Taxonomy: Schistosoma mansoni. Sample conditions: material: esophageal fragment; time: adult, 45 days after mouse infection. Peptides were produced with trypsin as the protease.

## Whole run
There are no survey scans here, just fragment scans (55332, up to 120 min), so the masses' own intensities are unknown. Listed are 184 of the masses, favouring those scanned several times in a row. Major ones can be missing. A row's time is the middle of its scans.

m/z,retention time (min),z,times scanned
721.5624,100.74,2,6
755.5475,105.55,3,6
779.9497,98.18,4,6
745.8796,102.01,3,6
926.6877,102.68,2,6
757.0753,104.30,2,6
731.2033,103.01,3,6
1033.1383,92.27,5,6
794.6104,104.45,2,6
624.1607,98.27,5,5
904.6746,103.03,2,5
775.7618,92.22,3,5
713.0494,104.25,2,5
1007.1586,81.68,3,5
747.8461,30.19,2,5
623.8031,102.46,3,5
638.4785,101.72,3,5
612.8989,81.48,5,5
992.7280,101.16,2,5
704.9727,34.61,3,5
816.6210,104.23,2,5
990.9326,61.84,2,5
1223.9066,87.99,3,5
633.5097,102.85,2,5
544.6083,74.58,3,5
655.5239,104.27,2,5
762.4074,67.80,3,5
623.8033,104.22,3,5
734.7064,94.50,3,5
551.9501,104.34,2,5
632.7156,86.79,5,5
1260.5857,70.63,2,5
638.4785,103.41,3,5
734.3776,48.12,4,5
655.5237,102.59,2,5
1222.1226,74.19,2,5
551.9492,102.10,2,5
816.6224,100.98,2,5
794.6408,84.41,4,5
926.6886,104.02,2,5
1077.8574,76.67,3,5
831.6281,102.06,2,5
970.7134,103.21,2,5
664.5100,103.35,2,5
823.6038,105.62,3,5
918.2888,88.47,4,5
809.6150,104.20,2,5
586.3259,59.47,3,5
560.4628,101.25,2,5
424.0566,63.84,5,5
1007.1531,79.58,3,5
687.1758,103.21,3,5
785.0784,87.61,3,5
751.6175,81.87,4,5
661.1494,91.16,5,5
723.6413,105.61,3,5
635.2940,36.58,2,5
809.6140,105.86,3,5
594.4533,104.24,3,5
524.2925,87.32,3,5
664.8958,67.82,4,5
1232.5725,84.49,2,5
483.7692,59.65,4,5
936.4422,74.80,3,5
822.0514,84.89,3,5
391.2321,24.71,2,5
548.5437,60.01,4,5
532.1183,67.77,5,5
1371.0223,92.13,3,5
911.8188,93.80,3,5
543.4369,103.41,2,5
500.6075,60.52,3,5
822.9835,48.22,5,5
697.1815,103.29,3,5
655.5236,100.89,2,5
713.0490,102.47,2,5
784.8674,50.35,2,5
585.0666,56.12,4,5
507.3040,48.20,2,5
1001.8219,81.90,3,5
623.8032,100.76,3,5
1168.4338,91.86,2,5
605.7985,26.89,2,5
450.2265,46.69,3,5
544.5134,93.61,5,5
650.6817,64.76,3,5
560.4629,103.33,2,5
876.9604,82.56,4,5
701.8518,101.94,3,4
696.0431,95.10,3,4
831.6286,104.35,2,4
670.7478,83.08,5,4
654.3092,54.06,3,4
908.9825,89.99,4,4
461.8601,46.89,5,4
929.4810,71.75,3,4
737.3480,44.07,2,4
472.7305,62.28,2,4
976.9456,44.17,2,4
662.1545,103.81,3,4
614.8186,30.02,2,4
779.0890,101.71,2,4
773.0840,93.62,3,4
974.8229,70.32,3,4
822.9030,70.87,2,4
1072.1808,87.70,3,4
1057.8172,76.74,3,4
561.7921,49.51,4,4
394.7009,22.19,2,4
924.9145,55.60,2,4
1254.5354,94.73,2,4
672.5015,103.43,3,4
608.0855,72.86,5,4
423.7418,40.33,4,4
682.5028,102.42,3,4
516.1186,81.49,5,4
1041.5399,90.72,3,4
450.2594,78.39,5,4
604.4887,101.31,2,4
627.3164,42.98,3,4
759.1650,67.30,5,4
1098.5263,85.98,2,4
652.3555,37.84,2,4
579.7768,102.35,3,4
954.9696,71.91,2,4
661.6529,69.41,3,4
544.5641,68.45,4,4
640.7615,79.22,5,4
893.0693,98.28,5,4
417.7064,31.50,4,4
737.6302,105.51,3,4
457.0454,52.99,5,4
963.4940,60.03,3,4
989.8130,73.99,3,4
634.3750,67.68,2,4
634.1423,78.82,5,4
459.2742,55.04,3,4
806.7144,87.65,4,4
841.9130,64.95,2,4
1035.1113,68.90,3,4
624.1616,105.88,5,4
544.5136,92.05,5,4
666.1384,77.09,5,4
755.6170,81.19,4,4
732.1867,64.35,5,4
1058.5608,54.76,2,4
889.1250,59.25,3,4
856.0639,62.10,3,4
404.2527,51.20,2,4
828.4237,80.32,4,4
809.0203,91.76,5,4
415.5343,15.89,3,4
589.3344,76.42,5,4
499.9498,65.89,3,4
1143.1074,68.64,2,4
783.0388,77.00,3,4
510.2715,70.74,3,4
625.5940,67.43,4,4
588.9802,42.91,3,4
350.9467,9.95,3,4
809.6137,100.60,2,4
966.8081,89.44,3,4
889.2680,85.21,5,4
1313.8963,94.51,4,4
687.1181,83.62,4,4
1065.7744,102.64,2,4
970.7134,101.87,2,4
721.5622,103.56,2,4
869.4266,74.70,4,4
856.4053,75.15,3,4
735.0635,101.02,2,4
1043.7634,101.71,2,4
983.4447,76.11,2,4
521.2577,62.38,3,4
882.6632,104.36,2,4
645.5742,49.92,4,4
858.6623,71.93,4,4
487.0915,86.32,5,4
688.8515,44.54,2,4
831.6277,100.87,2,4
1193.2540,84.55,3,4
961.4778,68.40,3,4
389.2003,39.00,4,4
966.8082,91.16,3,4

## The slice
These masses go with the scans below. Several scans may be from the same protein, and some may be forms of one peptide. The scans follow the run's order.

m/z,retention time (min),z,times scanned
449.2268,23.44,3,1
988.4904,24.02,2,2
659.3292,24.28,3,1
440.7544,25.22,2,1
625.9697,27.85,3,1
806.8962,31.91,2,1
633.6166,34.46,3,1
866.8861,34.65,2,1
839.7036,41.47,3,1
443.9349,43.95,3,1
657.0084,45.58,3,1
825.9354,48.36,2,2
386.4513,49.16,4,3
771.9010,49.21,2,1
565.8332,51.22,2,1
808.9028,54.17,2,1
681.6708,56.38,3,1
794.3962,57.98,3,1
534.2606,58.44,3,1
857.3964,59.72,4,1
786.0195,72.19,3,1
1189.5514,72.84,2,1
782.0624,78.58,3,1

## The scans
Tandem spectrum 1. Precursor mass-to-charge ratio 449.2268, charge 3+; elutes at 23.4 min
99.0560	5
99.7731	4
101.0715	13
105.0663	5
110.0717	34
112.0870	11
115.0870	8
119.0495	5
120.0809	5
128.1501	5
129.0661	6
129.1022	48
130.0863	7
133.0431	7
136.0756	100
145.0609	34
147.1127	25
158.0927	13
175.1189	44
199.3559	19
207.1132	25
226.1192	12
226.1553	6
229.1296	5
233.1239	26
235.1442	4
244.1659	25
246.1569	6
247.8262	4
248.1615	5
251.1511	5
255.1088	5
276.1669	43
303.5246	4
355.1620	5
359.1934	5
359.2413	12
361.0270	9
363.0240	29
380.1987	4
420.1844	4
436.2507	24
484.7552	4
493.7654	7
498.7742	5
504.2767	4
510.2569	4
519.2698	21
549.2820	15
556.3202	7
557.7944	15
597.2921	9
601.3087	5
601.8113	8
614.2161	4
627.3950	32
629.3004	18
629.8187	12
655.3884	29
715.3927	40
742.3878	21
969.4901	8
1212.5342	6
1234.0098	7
Hits:
1. SGSQDRPVC[Carbamidomethyl]LAR | near certain
Source protein: Smp_010250 (G4LUH0)
Annotation: immonium Q = 101.0715, immonium R-NH3 = 112.0870, immonium C(cam) = 133.0431, b2+ = 145.0609, y1-NH3+ = 158.0927, y1+ = 175.1189, y2-NH3+ = 229.1296, y2+ = 246.1569, y3+ = 359.2413, y7++ = 436.2507, y8-H2O++ = 484.7552, y8++ = 493.7654, y4+ = 519.2698, y9-NH3++ = 549.2820, y9++ = 557.7944, y10++ = 601.3087, y11++ = 629.8187, y6+ = 715.3927, y8-NH3+ = 969.4901

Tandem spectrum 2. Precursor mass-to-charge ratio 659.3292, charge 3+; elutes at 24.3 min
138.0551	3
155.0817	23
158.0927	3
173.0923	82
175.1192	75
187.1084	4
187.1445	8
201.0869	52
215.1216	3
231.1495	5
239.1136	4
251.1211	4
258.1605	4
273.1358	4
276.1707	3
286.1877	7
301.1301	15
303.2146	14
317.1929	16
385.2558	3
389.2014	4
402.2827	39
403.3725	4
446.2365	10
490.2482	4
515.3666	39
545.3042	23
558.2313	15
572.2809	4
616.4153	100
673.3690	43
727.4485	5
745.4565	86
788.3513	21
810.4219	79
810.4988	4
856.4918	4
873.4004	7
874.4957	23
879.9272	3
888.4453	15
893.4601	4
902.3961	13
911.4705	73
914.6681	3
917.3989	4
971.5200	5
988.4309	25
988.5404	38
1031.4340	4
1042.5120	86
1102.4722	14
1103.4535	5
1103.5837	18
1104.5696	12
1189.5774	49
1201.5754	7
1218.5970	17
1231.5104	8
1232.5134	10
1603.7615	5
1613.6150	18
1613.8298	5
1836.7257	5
Hits:
1. AETSNRVDDNEETIVKR | near certain
Source protein: Adenylate kinase 1 (Smp_071390, G4V9S0) (or a close relative)
Annotation: y1-NH3+ = 158.0927, a2+ = 173.0923, y1+ = 175.1192, b2+ = 201.0869, y2-NH3+ = 286.1877, y2+ = 303.2146, y3-NH3+ = 385.2558, y3+ = 402.2827, y4+ = 515.3666, y5+ = 616.4153, y6-H2O+ = 727.4485, y6+ = 745.4565, y7-H2O+ = 856.4918, b8+ = 873.4004, y7+ = 874.4957, y15-NH3++ = 879.9272, y15++ = 888.4453, y8-NH3+ = 971.5200, b9+ = 988.4309, y8+ = 988.5404, b10+ = 1102.4722, y10-NH3+ = 1201.5754, y10+ = 1218.5970, b11+ = 1231.5104, b11+ 13C = 1232.5134
Probably co-isolated: KFMTHQVEAAR (2+), giving b2+ = 276.1707, y3+ = 317.1929, y4+ = 446.2365, y5+ = 545.3042, y7+ = 810.4219, y8+ = 911.4705, y9+ = 1042.5120, y10+ = 1189.5774

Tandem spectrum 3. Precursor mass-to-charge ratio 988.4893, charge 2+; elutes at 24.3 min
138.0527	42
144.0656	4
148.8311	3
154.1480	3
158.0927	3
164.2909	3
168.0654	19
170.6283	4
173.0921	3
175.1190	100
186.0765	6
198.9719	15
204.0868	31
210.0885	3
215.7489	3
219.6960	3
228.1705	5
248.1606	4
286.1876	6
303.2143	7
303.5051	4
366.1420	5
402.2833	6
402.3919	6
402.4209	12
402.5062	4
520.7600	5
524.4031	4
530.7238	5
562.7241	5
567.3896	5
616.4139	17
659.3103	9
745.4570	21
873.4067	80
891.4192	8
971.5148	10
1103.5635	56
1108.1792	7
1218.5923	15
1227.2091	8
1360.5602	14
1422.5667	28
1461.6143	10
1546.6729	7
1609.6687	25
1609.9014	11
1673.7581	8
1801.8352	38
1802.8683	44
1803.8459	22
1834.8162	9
Same neutral mass as scan 2, at another charge and at about the same time. Recurring here: scan 2's b8+, y1+, y2+, y3+, y5+, y6+ and y10+.
Hits:
1. AETSNRVDDNEETIVKR | near certain
Source protein: Adenylate kinase 1 (Smp_071390, G4V9S0) (or a close relative)
Annotation: y1-NH3+ = 158.0927, a2+ = 173.0921, y1+ = 175.1190, internal-VK = 228.1705, y2-NH3+ = 286.1876, y2+ = 303.2143, y3+ = 402.2833, y5+ = 616.4139, b6+ = 659.3103, y6+ = 745.4570, b8+ = 873.4067, y8-NH3+ = 971.5148, y9+ = 1103.5635, y10+ = 1218.5923, b12+ = 1360.5602, b13+ = 1461.6143, b15+ = 1673.7581

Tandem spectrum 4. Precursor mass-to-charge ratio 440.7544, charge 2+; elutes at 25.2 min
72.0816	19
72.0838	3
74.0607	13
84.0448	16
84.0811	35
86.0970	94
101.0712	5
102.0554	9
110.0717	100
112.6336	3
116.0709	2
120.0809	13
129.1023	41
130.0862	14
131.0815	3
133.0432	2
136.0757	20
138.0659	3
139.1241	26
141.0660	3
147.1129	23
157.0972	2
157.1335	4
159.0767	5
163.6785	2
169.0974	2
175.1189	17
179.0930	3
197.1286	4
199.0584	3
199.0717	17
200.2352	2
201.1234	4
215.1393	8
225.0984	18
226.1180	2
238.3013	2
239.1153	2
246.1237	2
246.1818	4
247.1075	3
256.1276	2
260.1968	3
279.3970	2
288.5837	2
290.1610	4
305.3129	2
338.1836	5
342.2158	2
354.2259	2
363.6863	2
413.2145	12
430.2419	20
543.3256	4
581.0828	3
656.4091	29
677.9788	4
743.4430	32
Hits:
1. HSLIPASR | near certain
Source protein: Integrin (A0A5K4F4I2)
Annotation: immonium L/I = 86.0970, immonium H = 110.0717, internal-AS-CO = 131.0815, internal-AS-H2O = 141.0660, internal-AS = 159.0767, internal-PA = 169.0974, y1+ = 175.1189, internal-SL = 201.1234, b2+ = 225.0984, internal-PAS = 256.1276, b3+ = 338.1836, y4-NH3+ = 413.2145, y4+ = 430.2419, y5+ = 543.3256, y6+ = 656.4091, y7+ = 743.4430

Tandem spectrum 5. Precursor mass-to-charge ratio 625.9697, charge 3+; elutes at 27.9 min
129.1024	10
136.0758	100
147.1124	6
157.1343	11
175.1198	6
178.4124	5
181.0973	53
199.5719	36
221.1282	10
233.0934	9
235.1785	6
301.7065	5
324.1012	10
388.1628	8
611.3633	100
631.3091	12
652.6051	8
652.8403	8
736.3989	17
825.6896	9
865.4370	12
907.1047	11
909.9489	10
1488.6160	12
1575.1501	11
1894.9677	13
Hits:
1. YC[Carbamidomethyl]TFGASVNQHPNRPK | very likely
Source protein: Integrin (A0A5K4F4I2)
Annotation: y1-H2O+ = 129.1024, immonium Y = 136.0758, y1+ = 147.1124, b2+ = 324.1012, y5+ = 611.3633, y12++ = 652.8403

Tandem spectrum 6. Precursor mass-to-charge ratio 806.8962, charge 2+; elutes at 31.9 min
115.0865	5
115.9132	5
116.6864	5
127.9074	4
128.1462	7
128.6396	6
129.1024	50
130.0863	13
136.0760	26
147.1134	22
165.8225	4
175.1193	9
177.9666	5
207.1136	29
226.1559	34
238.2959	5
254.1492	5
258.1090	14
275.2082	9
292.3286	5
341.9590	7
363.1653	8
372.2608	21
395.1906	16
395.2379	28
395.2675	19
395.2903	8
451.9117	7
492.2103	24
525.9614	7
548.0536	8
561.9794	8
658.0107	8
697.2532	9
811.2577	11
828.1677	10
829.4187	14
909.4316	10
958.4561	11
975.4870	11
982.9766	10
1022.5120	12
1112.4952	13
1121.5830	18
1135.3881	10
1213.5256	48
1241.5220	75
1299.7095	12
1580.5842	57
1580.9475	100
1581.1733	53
Hits: not identified

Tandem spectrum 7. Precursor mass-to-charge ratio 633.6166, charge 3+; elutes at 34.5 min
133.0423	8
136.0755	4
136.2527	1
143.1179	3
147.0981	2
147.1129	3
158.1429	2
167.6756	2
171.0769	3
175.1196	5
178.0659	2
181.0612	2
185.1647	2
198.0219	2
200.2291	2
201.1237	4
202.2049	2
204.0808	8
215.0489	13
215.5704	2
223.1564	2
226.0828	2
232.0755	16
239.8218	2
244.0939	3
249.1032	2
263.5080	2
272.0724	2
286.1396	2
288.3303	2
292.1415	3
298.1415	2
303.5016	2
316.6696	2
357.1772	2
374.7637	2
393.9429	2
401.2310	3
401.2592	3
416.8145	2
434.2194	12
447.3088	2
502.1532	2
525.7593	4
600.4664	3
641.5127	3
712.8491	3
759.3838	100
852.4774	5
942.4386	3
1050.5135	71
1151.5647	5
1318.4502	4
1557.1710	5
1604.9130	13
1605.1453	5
Hits:
1. AC[Carbamidomethyl]QDIC[Carbamidomethyl]TPGHPIDVC[Carbamidomethyl]R | very likely
Source protein: Putative kunitz-type protease inhibitor (A0A3Q0KUE0)
Annotation: immonium C(cam) = 133.0423, y1+ = 175.1196, a2+ = 204.0808, b2+ = 232.0755, internal-QD = 244.0939, internal-PGH = 292.1415, internal-QDI = 357.1772, y3+ = 434.2194, y9++ = 525.7593, y12++ = 712.8491, y6+ = 759.3838, y9+ = 1050.5135, y10+ = 1151.5647

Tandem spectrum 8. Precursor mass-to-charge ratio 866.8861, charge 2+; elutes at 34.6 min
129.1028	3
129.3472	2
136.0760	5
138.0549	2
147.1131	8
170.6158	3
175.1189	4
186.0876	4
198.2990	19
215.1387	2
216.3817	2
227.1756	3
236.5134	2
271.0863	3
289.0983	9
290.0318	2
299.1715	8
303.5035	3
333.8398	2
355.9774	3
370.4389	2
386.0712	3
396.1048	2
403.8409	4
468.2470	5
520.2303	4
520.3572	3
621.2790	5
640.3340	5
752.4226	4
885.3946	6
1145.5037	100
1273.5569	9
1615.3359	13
Hits:
1. LGQC[Carbamidomethyl]QPYTYTGC[Carbamidomethyl]GAR selected as M+1 | near certain
Source protein: Putative kunitz-type protease inhibitor (A0A3Q0KUE0)
Annotation: immonium Y = 136.0760, y1+ = 175.1189, internal-GQ = 186.0876, internal-QC[Carbamidomethyl] = 289.0983, b3+ = 299.1715, y5+ = 520.2303, y6+ = 621.2790, y8+ = 885.3946, y10+ = 1145.5037, y11+ = 1273.5569

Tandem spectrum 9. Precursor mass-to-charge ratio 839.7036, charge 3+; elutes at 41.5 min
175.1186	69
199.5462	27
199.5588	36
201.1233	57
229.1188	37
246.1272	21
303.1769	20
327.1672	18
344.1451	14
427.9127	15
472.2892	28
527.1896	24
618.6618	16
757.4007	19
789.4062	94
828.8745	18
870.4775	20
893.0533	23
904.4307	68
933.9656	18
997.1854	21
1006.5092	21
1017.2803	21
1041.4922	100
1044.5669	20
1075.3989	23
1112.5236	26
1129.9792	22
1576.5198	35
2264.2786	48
Hits:
1. VEDC[Carbamidomethyl]TC[Carbamidomethyl]LGEINNAHDGAINC[Carbamidomethyl]VR | very likely
Source protein: Kinesin motor domain-containing protein (A0A5K4F717)
Annotation: y1+ = 175.1186, a2+ = 201.1233, b2+ = 229.1188, b3+ = 344.1451, y7+ = 789.4062, y8+ = 904.4307, y9+ = 1041.4922, y10+ = 1112.5236

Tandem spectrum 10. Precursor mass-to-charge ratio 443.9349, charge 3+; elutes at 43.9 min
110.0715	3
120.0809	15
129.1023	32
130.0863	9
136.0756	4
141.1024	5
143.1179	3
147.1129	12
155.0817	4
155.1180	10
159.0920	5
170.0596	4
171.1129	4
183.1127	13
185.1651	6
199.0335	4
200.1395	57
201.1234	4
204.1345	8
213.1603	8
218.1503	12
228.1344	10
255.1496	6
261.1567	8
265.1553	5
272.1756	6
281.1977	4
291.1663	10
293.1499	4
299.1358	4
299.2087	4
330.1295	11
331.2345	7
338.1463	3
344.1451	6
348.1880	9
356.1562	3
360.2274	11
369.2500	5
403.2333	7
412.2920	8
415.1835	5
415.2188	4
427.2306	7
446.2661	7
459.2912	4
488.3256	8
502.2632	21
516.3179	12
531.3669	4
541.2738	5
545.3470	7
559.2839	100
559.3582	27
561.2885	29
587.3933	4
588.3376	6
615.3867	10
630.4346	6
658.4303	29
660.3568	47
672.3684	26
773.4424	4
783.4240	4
Hits:
1. AKVIFVLGGPGSGK | near certain
Source protein: Adenylate kinase 1 (Smp_071390, G4V9S0) (or a close relative)
Annotation: immonium F = 120.0809, y1-H2O+ = 129.1023, y1-NH3+ = 130.0863, b3-H2O++ = 141.1024, internal-LG-CO = 143.1179, y1+ = 147.1129, internal-GP = 155.0817, internal-LG = 171.1129, b2-NH3+ = 183.1127, internal-VI-CO = 185.1651, b2+ = 200.1395, y2+ = 204.1345, internal-VI = 213.1603, internal-LGG = 228.1344, b3-H2O+ = 281.1977, y3+ = 291.1663, internal-GPGS = 299.1358, b3+ = 299.2087, y4+ = 348.1880, internal-VIF = 360.2274, b4+ = 412.2920, y5-H2O+ = 427.2306, internal-KVIF = 488.3256, y6+ = 502.2632, a5+ = 531.3669, y7-H2O+ = 541.2738, y7+ = 559.2839, b5+ = 559.3582, a6+ = 630.4346, b6+ = 658.4303, y8+ = 672.3684

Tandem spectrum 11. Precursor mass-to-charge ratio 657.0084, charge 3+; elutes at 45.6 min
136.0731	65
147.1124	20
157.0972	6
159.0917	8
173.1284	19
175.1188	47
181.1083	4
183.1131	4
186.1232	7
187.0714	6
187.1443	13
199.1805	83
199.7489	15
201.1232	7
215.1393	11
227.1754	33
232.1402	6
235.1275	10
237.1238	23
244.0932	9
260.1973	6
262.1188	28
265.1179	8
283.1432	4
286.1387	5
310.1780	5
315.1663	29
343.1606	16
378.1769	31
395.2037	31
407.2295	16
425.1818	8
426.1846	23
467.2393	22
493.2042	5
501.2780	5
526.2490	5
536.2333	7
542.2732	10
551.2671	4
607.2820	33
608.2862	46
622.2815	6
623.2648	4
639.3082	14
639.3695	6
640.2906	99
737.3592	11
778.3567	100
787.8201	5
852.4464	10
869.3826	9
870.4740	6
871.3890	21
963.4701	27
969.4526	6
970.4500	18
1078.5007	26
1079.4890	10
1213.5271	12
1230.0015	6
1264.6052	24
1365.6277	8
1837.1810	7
Hits:
1. LILTYTSVDGKPC[Carbamidomethyl]NPYK | near certain
Source protein: Integrin (A0A5K4F4I2)
Annotation: immonium Y = 136.0731, y1+ = 147.1124, a2+ = 199.1805, b2+ = 227.1754, y2+ = 310.1780, y3+ = 407.2295, y6+ = 778.3567, y8+ = 963.4701, y9+ = 1078.5007, y11+ = 1264.6052, y12+ = 1365.6277
Probably co-isolated: VGGEVFDPDGYR (2+), giving b2+ = 157.0972, y1+ = 175.1188, b4+ = 343.1606, y3+ = 395.2037, y5+ = 607.2820, y7+ = 869.3826

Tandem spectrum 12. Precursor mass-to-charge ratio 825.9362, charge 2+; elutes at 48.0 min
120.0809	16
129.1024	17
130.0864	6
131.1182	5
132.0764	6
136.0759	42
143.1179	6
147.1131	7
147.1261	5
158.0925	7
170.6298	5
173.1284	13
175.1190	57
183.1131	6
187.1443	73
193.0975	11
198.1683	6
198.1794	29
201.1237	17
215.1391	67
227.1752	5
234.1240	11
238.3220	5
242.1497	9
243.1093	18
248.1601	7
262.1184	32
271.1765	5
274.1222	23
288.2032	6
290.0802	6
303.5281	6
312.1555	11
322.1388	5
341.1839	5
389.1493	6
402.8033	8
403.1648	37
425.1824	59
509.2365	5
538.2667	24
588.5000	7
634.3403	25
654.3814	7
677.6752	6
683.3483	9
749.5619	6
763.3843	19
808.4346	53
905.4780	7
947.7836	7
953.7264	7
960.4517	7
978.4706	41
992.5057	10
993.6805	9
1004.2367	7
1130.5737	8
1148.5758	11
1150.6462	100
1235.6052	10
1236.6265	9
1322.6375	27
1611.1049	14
Hits:
1. TLLSSGLSQEGSLETK selected as M+1 | near certain
Source protein: Kinesin motor domain-containing protein (A0A5K4F717)
Annotation: y1-H2O+ = 129.1024, y1-NH3+ = 130.0864, y1+ = 147.1131, a2+ = 187.1443, b2+ = 215.1391, y2+ = 248.1601, y6+ = 634.3403, b7-H2O+ = 654.3814, y7+ = 763.3843, y9-H2O+ = 960.4517, y9+ = 978.4706, y11-H2O+ = 1130.5737, y11+ = 1148.5758, y12+ = 1235.6052, y13+ = 1322.6375

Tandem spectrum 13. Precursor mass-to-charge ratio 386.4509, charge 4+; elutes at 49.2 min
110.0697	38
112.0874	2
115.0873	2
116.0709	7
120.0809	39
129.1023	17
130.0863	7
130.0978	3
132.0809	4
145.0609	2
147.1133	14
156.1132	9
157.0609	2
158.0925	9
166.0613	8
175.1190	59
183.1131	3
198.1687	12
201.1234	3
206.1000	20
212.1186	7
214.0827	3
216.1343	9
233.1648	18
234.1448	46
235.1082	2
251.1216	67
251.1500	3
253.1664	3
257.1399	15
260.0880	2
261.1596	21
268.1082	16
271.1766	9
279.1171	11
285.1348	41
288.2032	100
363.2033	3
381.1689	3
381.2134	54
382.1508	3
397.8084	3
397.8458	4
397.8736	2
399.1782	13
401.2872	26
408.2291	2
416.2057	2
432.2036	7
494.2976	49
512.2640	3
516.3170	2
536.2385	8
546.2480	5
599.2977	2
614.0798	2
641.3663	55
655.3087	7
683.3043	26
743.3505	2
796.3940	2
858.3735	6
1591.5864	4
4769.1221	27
Hits:
1. FHFNHLSSGDLLR | near certain
Source protein: Adenylate kinase 1 (Smp_071390, G4V9S0) (or a close relative)
Annotation: immonium H = 110.0697, immonium R-NH3 = 112.0874, immonium F = 120.0809, y1-NH3+ = 158.0925, y1+ = 175.1190, a2+ = 257.1399, internal-SGD = 260.0880, y2-NH3+ = 271.1766, b2+ = 285.1348, y2+ = 288.2032, internal-HFN = 399.1782, y3+ = 401.2872, b3+ = 432.2036, internal-FNHL = 512.2640, y4+ = 516.3170, internal-HFNH = 536.2385, b4+ = 546.2480, a5+ = 655.3087, b5+ = 683.3043, b6+ = 796.3940

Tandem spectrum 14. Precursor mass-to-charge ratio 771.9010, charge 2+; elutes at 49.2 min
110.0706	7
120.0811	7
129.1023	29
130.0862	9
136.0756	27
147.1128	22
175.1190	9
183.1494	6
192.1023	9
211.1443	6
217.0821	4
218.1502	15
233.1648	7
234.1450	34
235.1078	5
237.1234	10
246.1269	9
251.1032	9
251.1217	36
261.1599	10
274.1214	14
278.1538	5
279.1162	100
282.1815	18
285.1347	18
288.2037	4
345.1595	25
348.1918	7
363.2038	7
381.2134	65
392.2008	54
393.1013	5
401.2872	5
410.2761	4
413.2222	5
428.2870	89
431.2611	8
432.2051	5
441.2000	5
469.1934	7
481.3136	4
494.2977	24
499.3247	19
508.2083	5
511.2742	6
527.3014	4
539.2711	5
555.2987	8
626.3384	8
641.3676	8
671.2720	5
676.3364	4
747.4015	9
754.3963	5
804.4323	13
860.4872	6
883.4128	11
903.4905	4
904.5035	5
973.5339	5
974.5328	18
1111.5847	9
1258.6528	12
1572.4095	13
The same neutral mass as scan 13, at another charge and at about the same time. Recurring here: scan 13's b2+, b3+, y1+, y2+ and y3+.
Hits:
1. FHFNHLSSGDLLR | likely
2. FHFHNLSSGDLLR | long shot
The order of two neighbouring residues is in doubt.
Source protein: Adenylate kinase 1 (Smp_071390, G4V9S0) (or a close relative), if the peptide is right
Annotation (best match): immonium H = 110.0706, immonium F = 120.0811, y1+ = 175.1190, b2+ = 285.1347, y2+ = 288.2037, y3+ = 401.2872, b3+ = 432.2051, y7+ = 747.4015, y8+ = 860.4872, b7+ = 883.4128, y10+ = 1111.5847, y11+ = 1258.6528

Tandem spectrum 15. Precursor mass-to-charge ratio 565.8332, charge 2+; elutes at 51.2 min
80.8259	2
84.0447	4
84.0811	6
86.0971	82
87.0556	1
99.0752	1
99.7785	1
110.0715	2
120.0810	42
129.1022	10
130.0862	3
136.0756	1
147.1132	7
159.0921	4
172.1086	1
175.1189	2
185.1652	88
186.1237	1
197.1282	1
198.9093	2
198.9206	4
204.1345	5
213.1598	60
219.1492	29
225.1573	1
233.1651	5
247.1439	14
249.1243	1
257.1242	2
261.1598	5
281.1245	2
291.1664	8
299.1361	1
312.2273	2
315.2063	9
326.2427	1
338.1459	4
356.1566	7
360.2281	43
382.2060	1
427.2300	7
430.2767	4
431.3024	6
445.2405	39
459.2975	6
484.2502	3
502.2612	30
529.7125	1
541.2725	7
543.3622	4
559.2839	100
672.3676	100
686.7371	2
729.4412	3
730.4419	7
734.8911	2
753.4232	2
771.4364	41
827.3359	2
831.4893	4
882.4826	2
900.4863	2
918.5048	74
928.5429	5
Relative to scan 10, this peptide measures about 199.13 Da lighter. Shared peaks include scan 10's y1+, y2+, y3+, y6+, y7+ and y8+. Moved by the same mass: that scan's b4+ to 213.1598 (b2+ here), b5+ to 360.2281 (b3+ here), b6+ to 459.2975 (b4+ here).
Hits:
1. VIFVLGGPGSGK | near certain
Source protein: Adenylate kinase 1 (Smp_071390, G4V9S0) (or a close relative)
Annotation: immonium K-NH3 = 84.0811, immonium L/I = 86.0971, immonium F = 120.0810, y1-H2O+ = 129.1022, y1-NH3+ = 130.0862, y1+ = 147.1132, a2+ = 185.1652, y2-H2O+ = 186.1237, y2+ = 204.1345, b2+ = 213.1598, internal-FV-CO = 219.1492, internal-IF-CO = 233.1651, internal-FV = 247.1439, internal-IF = 261.1598, y3+ = 291.1664, b3+ = 360.2281, y5-H2O+ = 427.2300, a4+ = 431.3024, y5+ = 445.2405, b4+ = 459.2975, y6-H2O+ = 484.2502, y6+ = 502.2612, y7-H2O+ = 541.2725, y7+ = 559.2839, y8+ = 672.3676, y9-H2O+ = 753.4232, y9+ = 771.4364, y10-H2O+ = 900.4863, y10+ = 918.5048
Probably co-isolated: NSPTWIALAR (2+), giving y1+ = 175.1189, b3+ = 299.1361, y4+ = 430.2767, y5+ = 543.3622, y6+ = 729.4412

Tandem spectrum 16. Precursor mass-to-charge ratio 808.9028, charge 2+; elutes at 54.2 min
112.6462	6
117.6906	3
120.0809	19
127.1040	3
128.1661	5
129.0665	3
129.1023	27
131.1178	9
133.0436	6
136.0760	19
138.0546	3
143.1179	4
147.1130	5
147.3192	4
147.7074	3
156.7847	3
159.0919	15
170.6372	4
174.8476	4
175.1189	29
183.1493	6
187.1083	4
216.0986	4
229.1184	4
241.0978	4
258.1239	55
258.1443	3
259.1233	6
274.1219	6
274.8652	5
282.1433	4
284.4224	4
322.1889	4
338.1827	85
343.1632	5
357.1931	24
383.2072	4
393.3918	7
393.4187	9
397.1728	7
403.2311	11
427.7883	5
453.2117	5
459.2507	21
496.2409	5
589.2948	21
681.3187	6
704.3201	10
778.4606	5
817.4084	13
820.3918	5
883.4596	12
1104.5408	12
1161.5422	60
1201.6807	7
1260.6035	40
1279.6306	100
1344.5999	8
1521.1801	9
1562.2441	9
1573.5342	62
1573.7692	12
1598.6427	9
Hits:
1. WAVVSQELDADVER | near certain
Source protein: Kinesin motor domain-containing protein (A0A5K4F717)
Annotation: immonium W = 159.0919, y1+ = 175.1189, b2+ = 258.1239, b3+ = 357.1931, y3+ = 403.2311, y5+ = 589.2948, y6+ = 704.3201, y7+ = 817.4084, y10+ = 1161.5422, y11+ = 1260.6035

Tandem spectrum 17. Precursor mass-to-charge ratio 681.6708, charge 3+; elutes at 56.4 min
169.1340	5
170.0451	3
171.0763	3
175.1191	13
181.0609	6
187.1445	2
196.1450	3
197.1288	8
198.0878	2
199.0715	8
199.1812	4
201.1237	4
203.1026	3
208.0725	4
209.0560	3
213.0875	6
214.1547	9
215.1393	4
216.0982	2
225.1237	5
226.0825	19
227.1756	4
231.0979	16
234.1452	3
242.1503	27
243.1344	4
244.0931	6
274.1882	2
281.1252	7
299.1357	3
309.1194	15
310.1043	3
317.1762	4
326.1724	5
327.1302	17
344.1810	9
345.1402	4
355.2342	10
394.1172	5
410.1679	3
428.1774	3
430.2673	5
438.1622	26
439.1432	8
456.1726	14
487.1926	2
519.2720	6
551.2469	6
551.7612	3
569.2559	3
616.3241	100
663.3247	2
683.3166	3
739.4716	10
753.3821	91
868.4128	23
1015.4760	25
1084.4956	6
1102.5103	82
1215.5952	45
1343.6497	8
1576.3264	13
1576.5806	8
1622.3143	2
Hits:
1. ENTELLQISFDHPC[Carbamidomethyl]AIR | near certain
Source protein: Integrin (A0A5K4F4I2)
Annotation: y1+ = 175.1191, internal-LL-CO = 199.1812, internal-IS = 201.1237, internal-TE-CO = 203.1026, internal-TE-H2O = 213.0875, internal-LQ-CO = 214.1547, internal-EL-CO = 215.1393, a2+ = 216.0982, internal-EL-H2O = 225.1237, b2-H2O+ = 226.0825, internal-LL = 227.1756, internal-TE = 231.0979, internal-LQ = 242.1503, internal-EL = 243.1344, b2+ = 244.0931, internal-TEL-H2O = 326.1724, b3-H2O+ = 327.1302, internal-TEL = 344.1810, b3+ = 345.1402, internal-LLQ = 355.2342, b4-H2O+ = 456.1726, internal-SFDH = 487.1926, y4+ = 519.2720, y9++ = 551.7612, b5-H2O+ = 569.2559, y5+ = 616.3241, y11-H2O++ = 663.3247, y6+ = 753.3821, y7+ = 868.4128, y8+ = 1015.4760, y9-H2O+ = 1084.4956, y9+ = 1102.5103, y10+ = 1215.5952, y11+ = 1343.6497

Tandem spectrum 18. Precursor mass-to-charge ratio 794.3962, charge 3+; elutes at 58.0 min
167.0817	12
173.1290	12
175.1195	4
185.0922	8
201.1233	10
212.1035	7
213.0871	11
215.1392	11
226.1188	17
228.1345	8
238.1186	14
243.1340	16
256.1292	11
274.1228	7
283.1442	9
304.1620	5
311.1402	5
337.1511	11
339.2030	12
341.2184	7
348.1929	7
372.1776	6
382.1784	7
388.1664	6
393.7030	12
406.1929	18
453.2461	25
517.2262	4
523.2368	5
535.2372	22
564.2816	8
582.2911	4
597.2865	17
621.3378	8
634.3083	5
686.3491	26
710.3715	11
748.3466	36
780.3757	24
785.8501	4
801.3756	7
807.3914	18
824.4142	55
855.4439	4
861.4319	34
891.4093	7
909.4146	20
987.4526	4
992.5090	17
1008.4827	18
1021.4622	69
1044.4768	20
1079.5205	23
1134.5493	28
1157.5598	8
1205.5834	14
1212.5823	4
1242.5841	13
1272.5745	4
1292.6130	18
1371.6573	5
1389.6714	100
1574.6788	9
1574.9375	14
Hits:
1. LEEPQLNPAPSAIC[Carbamidomethyl]LNVEGSDK | near certain
Source protein: Integrin (A0A5K4F4I2)
Annotation: internal-PS-H2O = 167.0817, internal-PS = 185.0922, internal-NP = 212.1035, a2+ = 215.1392, internal-PQ = 226.1188, internal-LN = 228.1345, internal-APS-H2O = 238.1186, b2+ = 243.1340, internal-APS = 256.1292, internal-IC[Carbamidomethyl] = 274.1228, internal-PQL = 339.2030, b3+ = 372.1776, internal-C[Carbamidomethyl]LN = 388.1664, y4+ = 406.1929, internal-PQLN = 453.2461, y5-H2O+ = 517.2262, y5+ = 535.2372, b5+ = 597.2865, internal-PQLNPA = 621.3378, y6+ = 634.3083, b6+ = 710.3715, y7+ = 748.3466, b7-NH3+ = 807.3914, b7+ = 824.4142, y8+ = 861.4319, b9+ = 992.5090, y9+ = 1021.4622, y10+ = 1134.5493, y11+ = 1205.5834, y12+ = 1292.6130, y13-H2O+ = 1371.6573, y13+ = 1389.6714
Probably co-isolated: GYPDIGWDPVEGER (2+), giving y1+ = 175.1195, y2+ = 304.1620, y6+ = 686.3491, y7+ = 801.3756, y8+ = 987.4526, y9+ = 1044.4768, y10+ = 1157.5598

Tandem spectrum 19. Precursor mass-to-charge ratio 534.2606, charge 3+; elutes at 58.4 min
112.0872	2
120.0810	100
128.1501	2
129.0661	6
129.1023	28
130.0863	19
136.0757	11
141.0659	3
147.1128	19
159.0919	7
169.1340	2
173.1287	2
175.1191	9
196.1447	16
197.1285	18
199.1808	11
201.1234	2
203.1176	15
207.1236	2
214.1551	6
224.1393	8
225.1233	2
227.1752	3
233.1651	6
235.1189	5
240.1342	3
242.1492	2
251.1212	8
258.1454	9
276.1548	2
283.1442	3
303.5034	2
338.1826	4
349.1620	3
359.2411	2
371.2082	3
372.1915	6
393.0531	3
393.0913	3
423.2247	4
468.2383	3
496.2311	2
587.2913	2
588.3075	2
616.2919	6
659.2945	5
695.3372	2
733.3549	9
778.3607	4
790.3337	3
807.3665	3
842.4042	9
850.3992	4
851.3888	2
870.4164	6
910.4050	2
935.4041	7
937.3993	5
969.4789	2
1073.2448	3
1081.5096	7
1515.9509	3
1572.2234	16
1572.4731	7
Hits:
1. QLFMGGPHFYFEK | near certain
Source protein: Integrin (A0A5K4F4I2)
Annotation: immonium F = 120.0810, y1-H2O+ = 129.1023, y1-NH3+ = 130.0863, immonium Y = 136.0757, y1+ = 147.1128, internal-PH-CO = 207.1236, a2+ = 214.1551, b2-H2O+ = 224.1393, b2-NH3+ = 225.1233, internal-PH = 235.1189, b2+ = 242.1492, y2-H2O+ = 258.1454, y2+ = 276.1548, internal-GGPH = 349.1620, b3-H2O+ = 371.2082, b3-NH3+ = 372.1915, y3+ = 423.2247, b6-H2O+ = 616.2919, y5+ = 733.3549, b8-H2O+ = 850.3992, b8-NH3+ = 851.3888, y6+ = 870.4164, y9+ = 1081.5096

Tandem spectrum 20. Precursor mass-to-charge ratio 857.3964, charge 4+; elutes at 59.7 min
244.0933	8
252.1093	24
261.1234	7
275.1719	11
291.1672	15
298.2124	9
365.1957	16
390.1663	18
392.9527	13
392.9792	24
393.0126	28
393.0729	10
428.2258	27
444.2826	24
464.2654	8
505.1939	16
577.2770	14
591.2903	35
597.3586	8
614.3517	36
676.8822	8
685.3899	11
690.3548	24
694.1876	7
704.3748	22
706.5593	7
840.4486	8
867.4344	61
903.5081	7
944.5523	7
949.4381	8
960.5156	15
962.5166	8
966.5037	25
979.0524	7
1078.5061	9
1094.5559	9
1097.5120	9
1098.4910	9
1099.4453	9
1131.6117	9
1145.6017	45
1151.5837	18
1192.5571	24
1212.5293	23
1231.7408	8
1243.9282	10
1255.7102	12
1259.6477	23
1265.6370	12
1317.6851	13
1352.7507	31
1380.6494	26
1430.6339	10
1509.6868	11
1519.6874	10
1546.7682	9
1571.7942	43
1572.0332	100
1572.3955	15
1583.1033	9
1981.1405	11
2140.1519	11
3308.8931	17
Hits:
1. LGDINHDGFQDFAVGAPYEDNGGAVYIYHGSK | very likely
Source protein: Integrin (A0A5K4F4I2)
Annotation: y3+ = 291.1672, internal-PYE = 390.1663, y4+ = 428.2258, internal-PYED = 505.1939, internal-YIYH = 577.2770, y5+ = 591.2903, y6+ = 704.3748, y7+ = 867.4344, y18++ = 949.4381, y8+ = 966.5037, y10+ = 1094.5559, b10+ = 1097.5120, y11+ = 1151.5837, b11+ = 1212.5293, y12+ = 1265.6370, y13+ = 1380.6494, b13+ = 1430.6339, y14+ = 1509.6868
Probably co-isolated: HNLVQISPEVGEHFDPNIHEAVFQAPLEAGK (4+), giving b2+ = 252.1093, y3+ = 275.1719, b3+ = 365.1957, b4+ = 464.2654, y6+ = 614.3517, y7+ = 685.3899, y9+ = 960.5156

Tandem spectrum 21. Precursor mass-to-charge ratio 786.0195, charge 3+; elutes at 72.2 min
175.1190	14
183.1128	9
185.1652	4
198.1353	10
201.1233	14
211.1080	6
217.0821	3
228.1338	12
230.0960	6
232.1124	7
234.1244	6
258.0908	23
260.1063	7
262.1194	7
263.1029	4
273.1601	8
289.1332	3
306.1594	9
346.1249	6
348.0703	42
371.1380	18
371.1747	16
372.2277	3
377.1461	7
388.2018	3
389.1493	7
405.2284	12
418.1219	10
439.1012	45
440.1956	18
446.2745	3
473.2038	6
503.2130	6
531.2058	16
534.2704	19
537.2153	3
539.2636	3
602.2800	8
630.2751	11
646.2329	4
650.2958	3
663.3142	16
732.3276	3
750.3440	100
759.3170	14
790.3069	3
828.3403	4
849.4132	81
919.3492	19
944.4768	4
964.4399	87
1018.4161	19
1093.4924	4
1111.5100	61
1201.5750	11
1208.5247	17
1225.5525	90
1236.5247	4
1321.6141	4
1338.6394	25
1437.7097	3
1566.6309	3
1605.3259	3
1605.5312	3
Hits:
1. EVC[Carbamidomethyl]PC[Carbamidomethyl]LC[Carbamidomethyl]VINFDVSEEVMR | near certain
Source protein: Adenylate kinase 1 (Smp_071390, G4V9S0) (or a close relative)
Annotation: y1+ = 175.1190, a2+ = 201.1233, b2-H2O+ = 211.1080, internal-SE = 217.0821, internal-IN = 228.1338, internal-C[Carbamidomethyl]P-CO = 230.0960, internal-VC[Carbamidomethyl]-CO = 232.1124, internal-NF-CO = 234.1244, internal-C[Carbamidomethyl]P = 258.0908, internal-VC[Carbamidomethyl] = 260.1063, internal-NF = 262.1194, internal-FD = 263.1029, y2-NH3+ = 289.1332, y2+ = 306.1594, internal-SEE = 346.1249, b3-H2O+ = 371.1380, internal-PC[Carbamidomethyl]L = 371.1747, internal-NFD = 377.1461, y3-NH3+ = 388.2018, b3+ = 389.1493, y3+ = 405.2284, internal-C[Carbamidomethyl]PC[Carbamidomethyl] = 418.1219, internal-C[Carbamidomethyl]PC[Carbamidomethyl]L = 531.2058, y4+ = 534.2704, internal-PC[Carbamidomethyl]LC[Carbamidomethyl]V = 630.2751, b5+ = 646.2329, y5+ = 663.3142, y6+ = 750.3440, b6+ = 759.3170, y7+ = 849.4132, b7+ = 919.3492, y8+ = 964.4399, b8+ = 1018.4161, y9-H2O+ = 1093.4924, y9+ = 1111.5100, y10-NH3+ = 1208.5247, y10+ = 1225.5525, y11-NH3+ = 1321.6141, y11+ = 1338.6394, y12+ = 1437.7097

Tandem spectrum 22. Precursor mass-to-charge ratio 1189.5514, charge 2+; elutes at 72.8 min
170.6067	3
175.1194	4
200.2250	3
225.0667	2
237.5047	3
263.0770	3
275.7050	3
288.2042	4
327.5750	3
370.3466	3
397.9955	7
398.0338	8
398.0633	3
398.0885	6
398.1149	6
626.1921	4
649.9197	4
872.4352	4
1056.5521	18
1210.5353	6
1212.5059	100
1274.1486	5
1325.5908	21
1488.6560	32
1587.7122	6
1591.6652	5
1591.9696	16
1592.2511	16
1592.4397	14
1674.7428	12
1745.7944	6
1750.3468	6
Hits:
1. LSWSSAASVYLPGGC[Carbamidomethyl]FEFNER selected as M+1 | very likely
Source protein: Integrin (A0A5K4F4I2)
Annotation: y1+ = 175.1194, y10+ = 1212.5059, y11+ = 1325.5908, y12+ = 1488.6560, y13+ = 1587.7122, y14+ = 1674.7428, y15+ = 1745.7944

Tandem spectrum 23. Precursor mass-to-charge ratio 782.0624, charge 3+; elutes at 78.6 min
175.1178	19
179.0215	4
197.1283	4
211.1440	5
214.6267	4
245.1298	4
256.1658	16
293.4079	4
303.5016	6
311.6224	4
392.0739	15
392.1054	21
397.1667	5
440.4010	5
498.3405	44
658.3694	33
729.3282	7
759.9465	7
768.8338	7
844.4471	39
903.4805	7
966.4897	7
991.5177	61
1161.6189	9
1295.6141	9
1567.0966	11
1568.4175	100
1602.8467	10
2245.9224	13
Hits:
1. GVVIGSPTEGNN[Deamidated]GGLFWC[Carbamidomethyl]PLLR | likely
2. GVVIGSPTEGN[Deamidated]NGGLFWC[Carbamidomethyl]PLLR | long shot
Source protein: Integrin (A0A5K4F4I2)
Annotation (best match): y1+ = 175.1178, internal-PL = 211.1440, b3+ = 256.1658, y4+ = 498.3405, y5+ = 658.3694, y6+ = 844.4471, y7+ = 991.5177, y9+ = 1161.6189

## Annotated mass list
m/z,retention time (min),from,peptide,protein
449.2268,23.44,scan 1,SGSQDRPVC[Carbamidomethyl]LAR,Smp_010250 (G4LUH0)
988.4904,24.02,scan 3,AETSNRVDDNEETIVKR,Smp_071390 (or a close relative)
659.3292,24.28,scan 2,AETSNRVDDNEETIVKR,Smp_071390 (or a close relative)
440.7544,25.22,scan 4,HSLIPASR,Integrin (A0A5K4F4I2)
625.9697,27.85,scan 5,YC[Carbamidomethyl]TFGASVNQHPNRPK,Integrin (A0A5K4F4I2)
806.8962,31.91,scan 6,unknown,-
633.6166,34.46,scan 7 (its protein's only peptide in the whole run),AC[Carbamidomethyl]QDIC[Carbamidomethyl]TPGHPIDVC[Carbamidomethyl]R,Putative kunitz-type protease inhibitor (A0A3Q0KUE0) (rests on one peptide)
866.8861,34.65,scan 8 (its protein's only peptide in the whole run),LGQC[Carbamidomethyl]QPYTYTGC[Carbamidomethyl]GAR selected as M+1,Putative kunitz-type protease inhibitor (A0A3Q0KUE0) (rests on one peptide)
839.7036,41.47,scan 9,VEDC[Carbamidomethyl]TC[Carbamidomethyl]LGEINNAHDGAINC[Carbamidomethyl]VR,Kinesin motor domain-containing protein (A0A5K4F717)
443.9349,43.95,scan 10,AKVIFVLGGPGSGK,Smp_071390 (or a close relative)
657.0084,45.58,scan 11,LILTYTSVDGKPC[Carbamidomethyl]NPYK,Integrin (A0A5K4F4I2)
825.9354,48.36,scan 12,TLLSSGLSQEGSLETK selected as M+1,Kinesin motor domain-containing protein (A0A5K4F717)
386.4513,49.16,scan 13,FHFNHLSSGDLLR,Smp_071390 (or a close relative)
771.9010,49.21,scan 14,FHFNHLSSGDLLR (uncertain),"Smp_071390 (or a close relative), if the peptide is right"
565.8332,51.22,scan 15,VIFVLGGPGSGK,Smp_071390 (or a close relative)
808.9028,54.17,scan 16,WAVVSQELDADVER,Kinesin motor domain-containing protein (A0A5K4F717)
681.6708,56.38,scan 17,ENTELLQISFDHPC[Carbamidomethyl]AIR,Integrin (A0A5K4F4I2)
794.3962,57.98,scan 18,LEEPQLNPAPSAIC[Carbamidomethyl]LNVEGSDK,Integrin (A0A5K4F4I2)
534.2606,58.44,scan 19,QLFMGGPHFYFEK,Integrin (A0A5K4F4I2)
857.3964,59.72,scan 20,LGDINHDGFQDFAVGAPYEDNGGAVYIYHGSK,Integrin (A0A5K4F4I2)
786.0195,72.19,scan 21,EVC[Carbamidomethyl]PC[Carbamidomethyl]LC[Carbamidomethyl]VINFDVSEEVMR,Smp_071390 (or a close relative)
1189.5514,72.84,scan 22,LSWSSAASVYLPGGC[Carbamidomethyl]FEFNER selected as M+1,Integrin (A0A5K4F4I2)
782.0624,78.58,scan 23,GVVIGSPTEGNN[Deamidated]GGLFWC[Carbamidomethyl]PLLR (uncertain),Integrin (A0A5K4F4I2)

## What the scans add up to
- Scans 2, 3, 10, 13, 15 and 21: 5 peptides of Adenylate kinase 1 (Smp_071390, G4V9S0). These scans cover residues 9-22, 33-45, 109-127 and 134-150 of its 197 residues. Each could also come from a close relative. Scan 14 may belong here too.
- Scans 4, 5, 11, 17, 18, 19, 20, 22 and 23: 9 peptides of Integrin (A0A5K4F4I2). These scans cover residues 62-83, 130-172, 178-206, 407-438, 548-564, 740-756 and 949-956 of its 1286 residues.
- Scans 7 and 8: 2 peptides of Putative kunitz-type protease inhibitor (A0A3Q0KUE0). These scans cover residues 1066-1080 and 1250-1265 of its 1878 residues.
- Scans 9, 12 and 16: 3 peptides of Kinesin motor domain-containing protein (A0A5K4F717). These scans cover residues 929-942, 1608-1623 and 1811-1832 of its 1854 residues.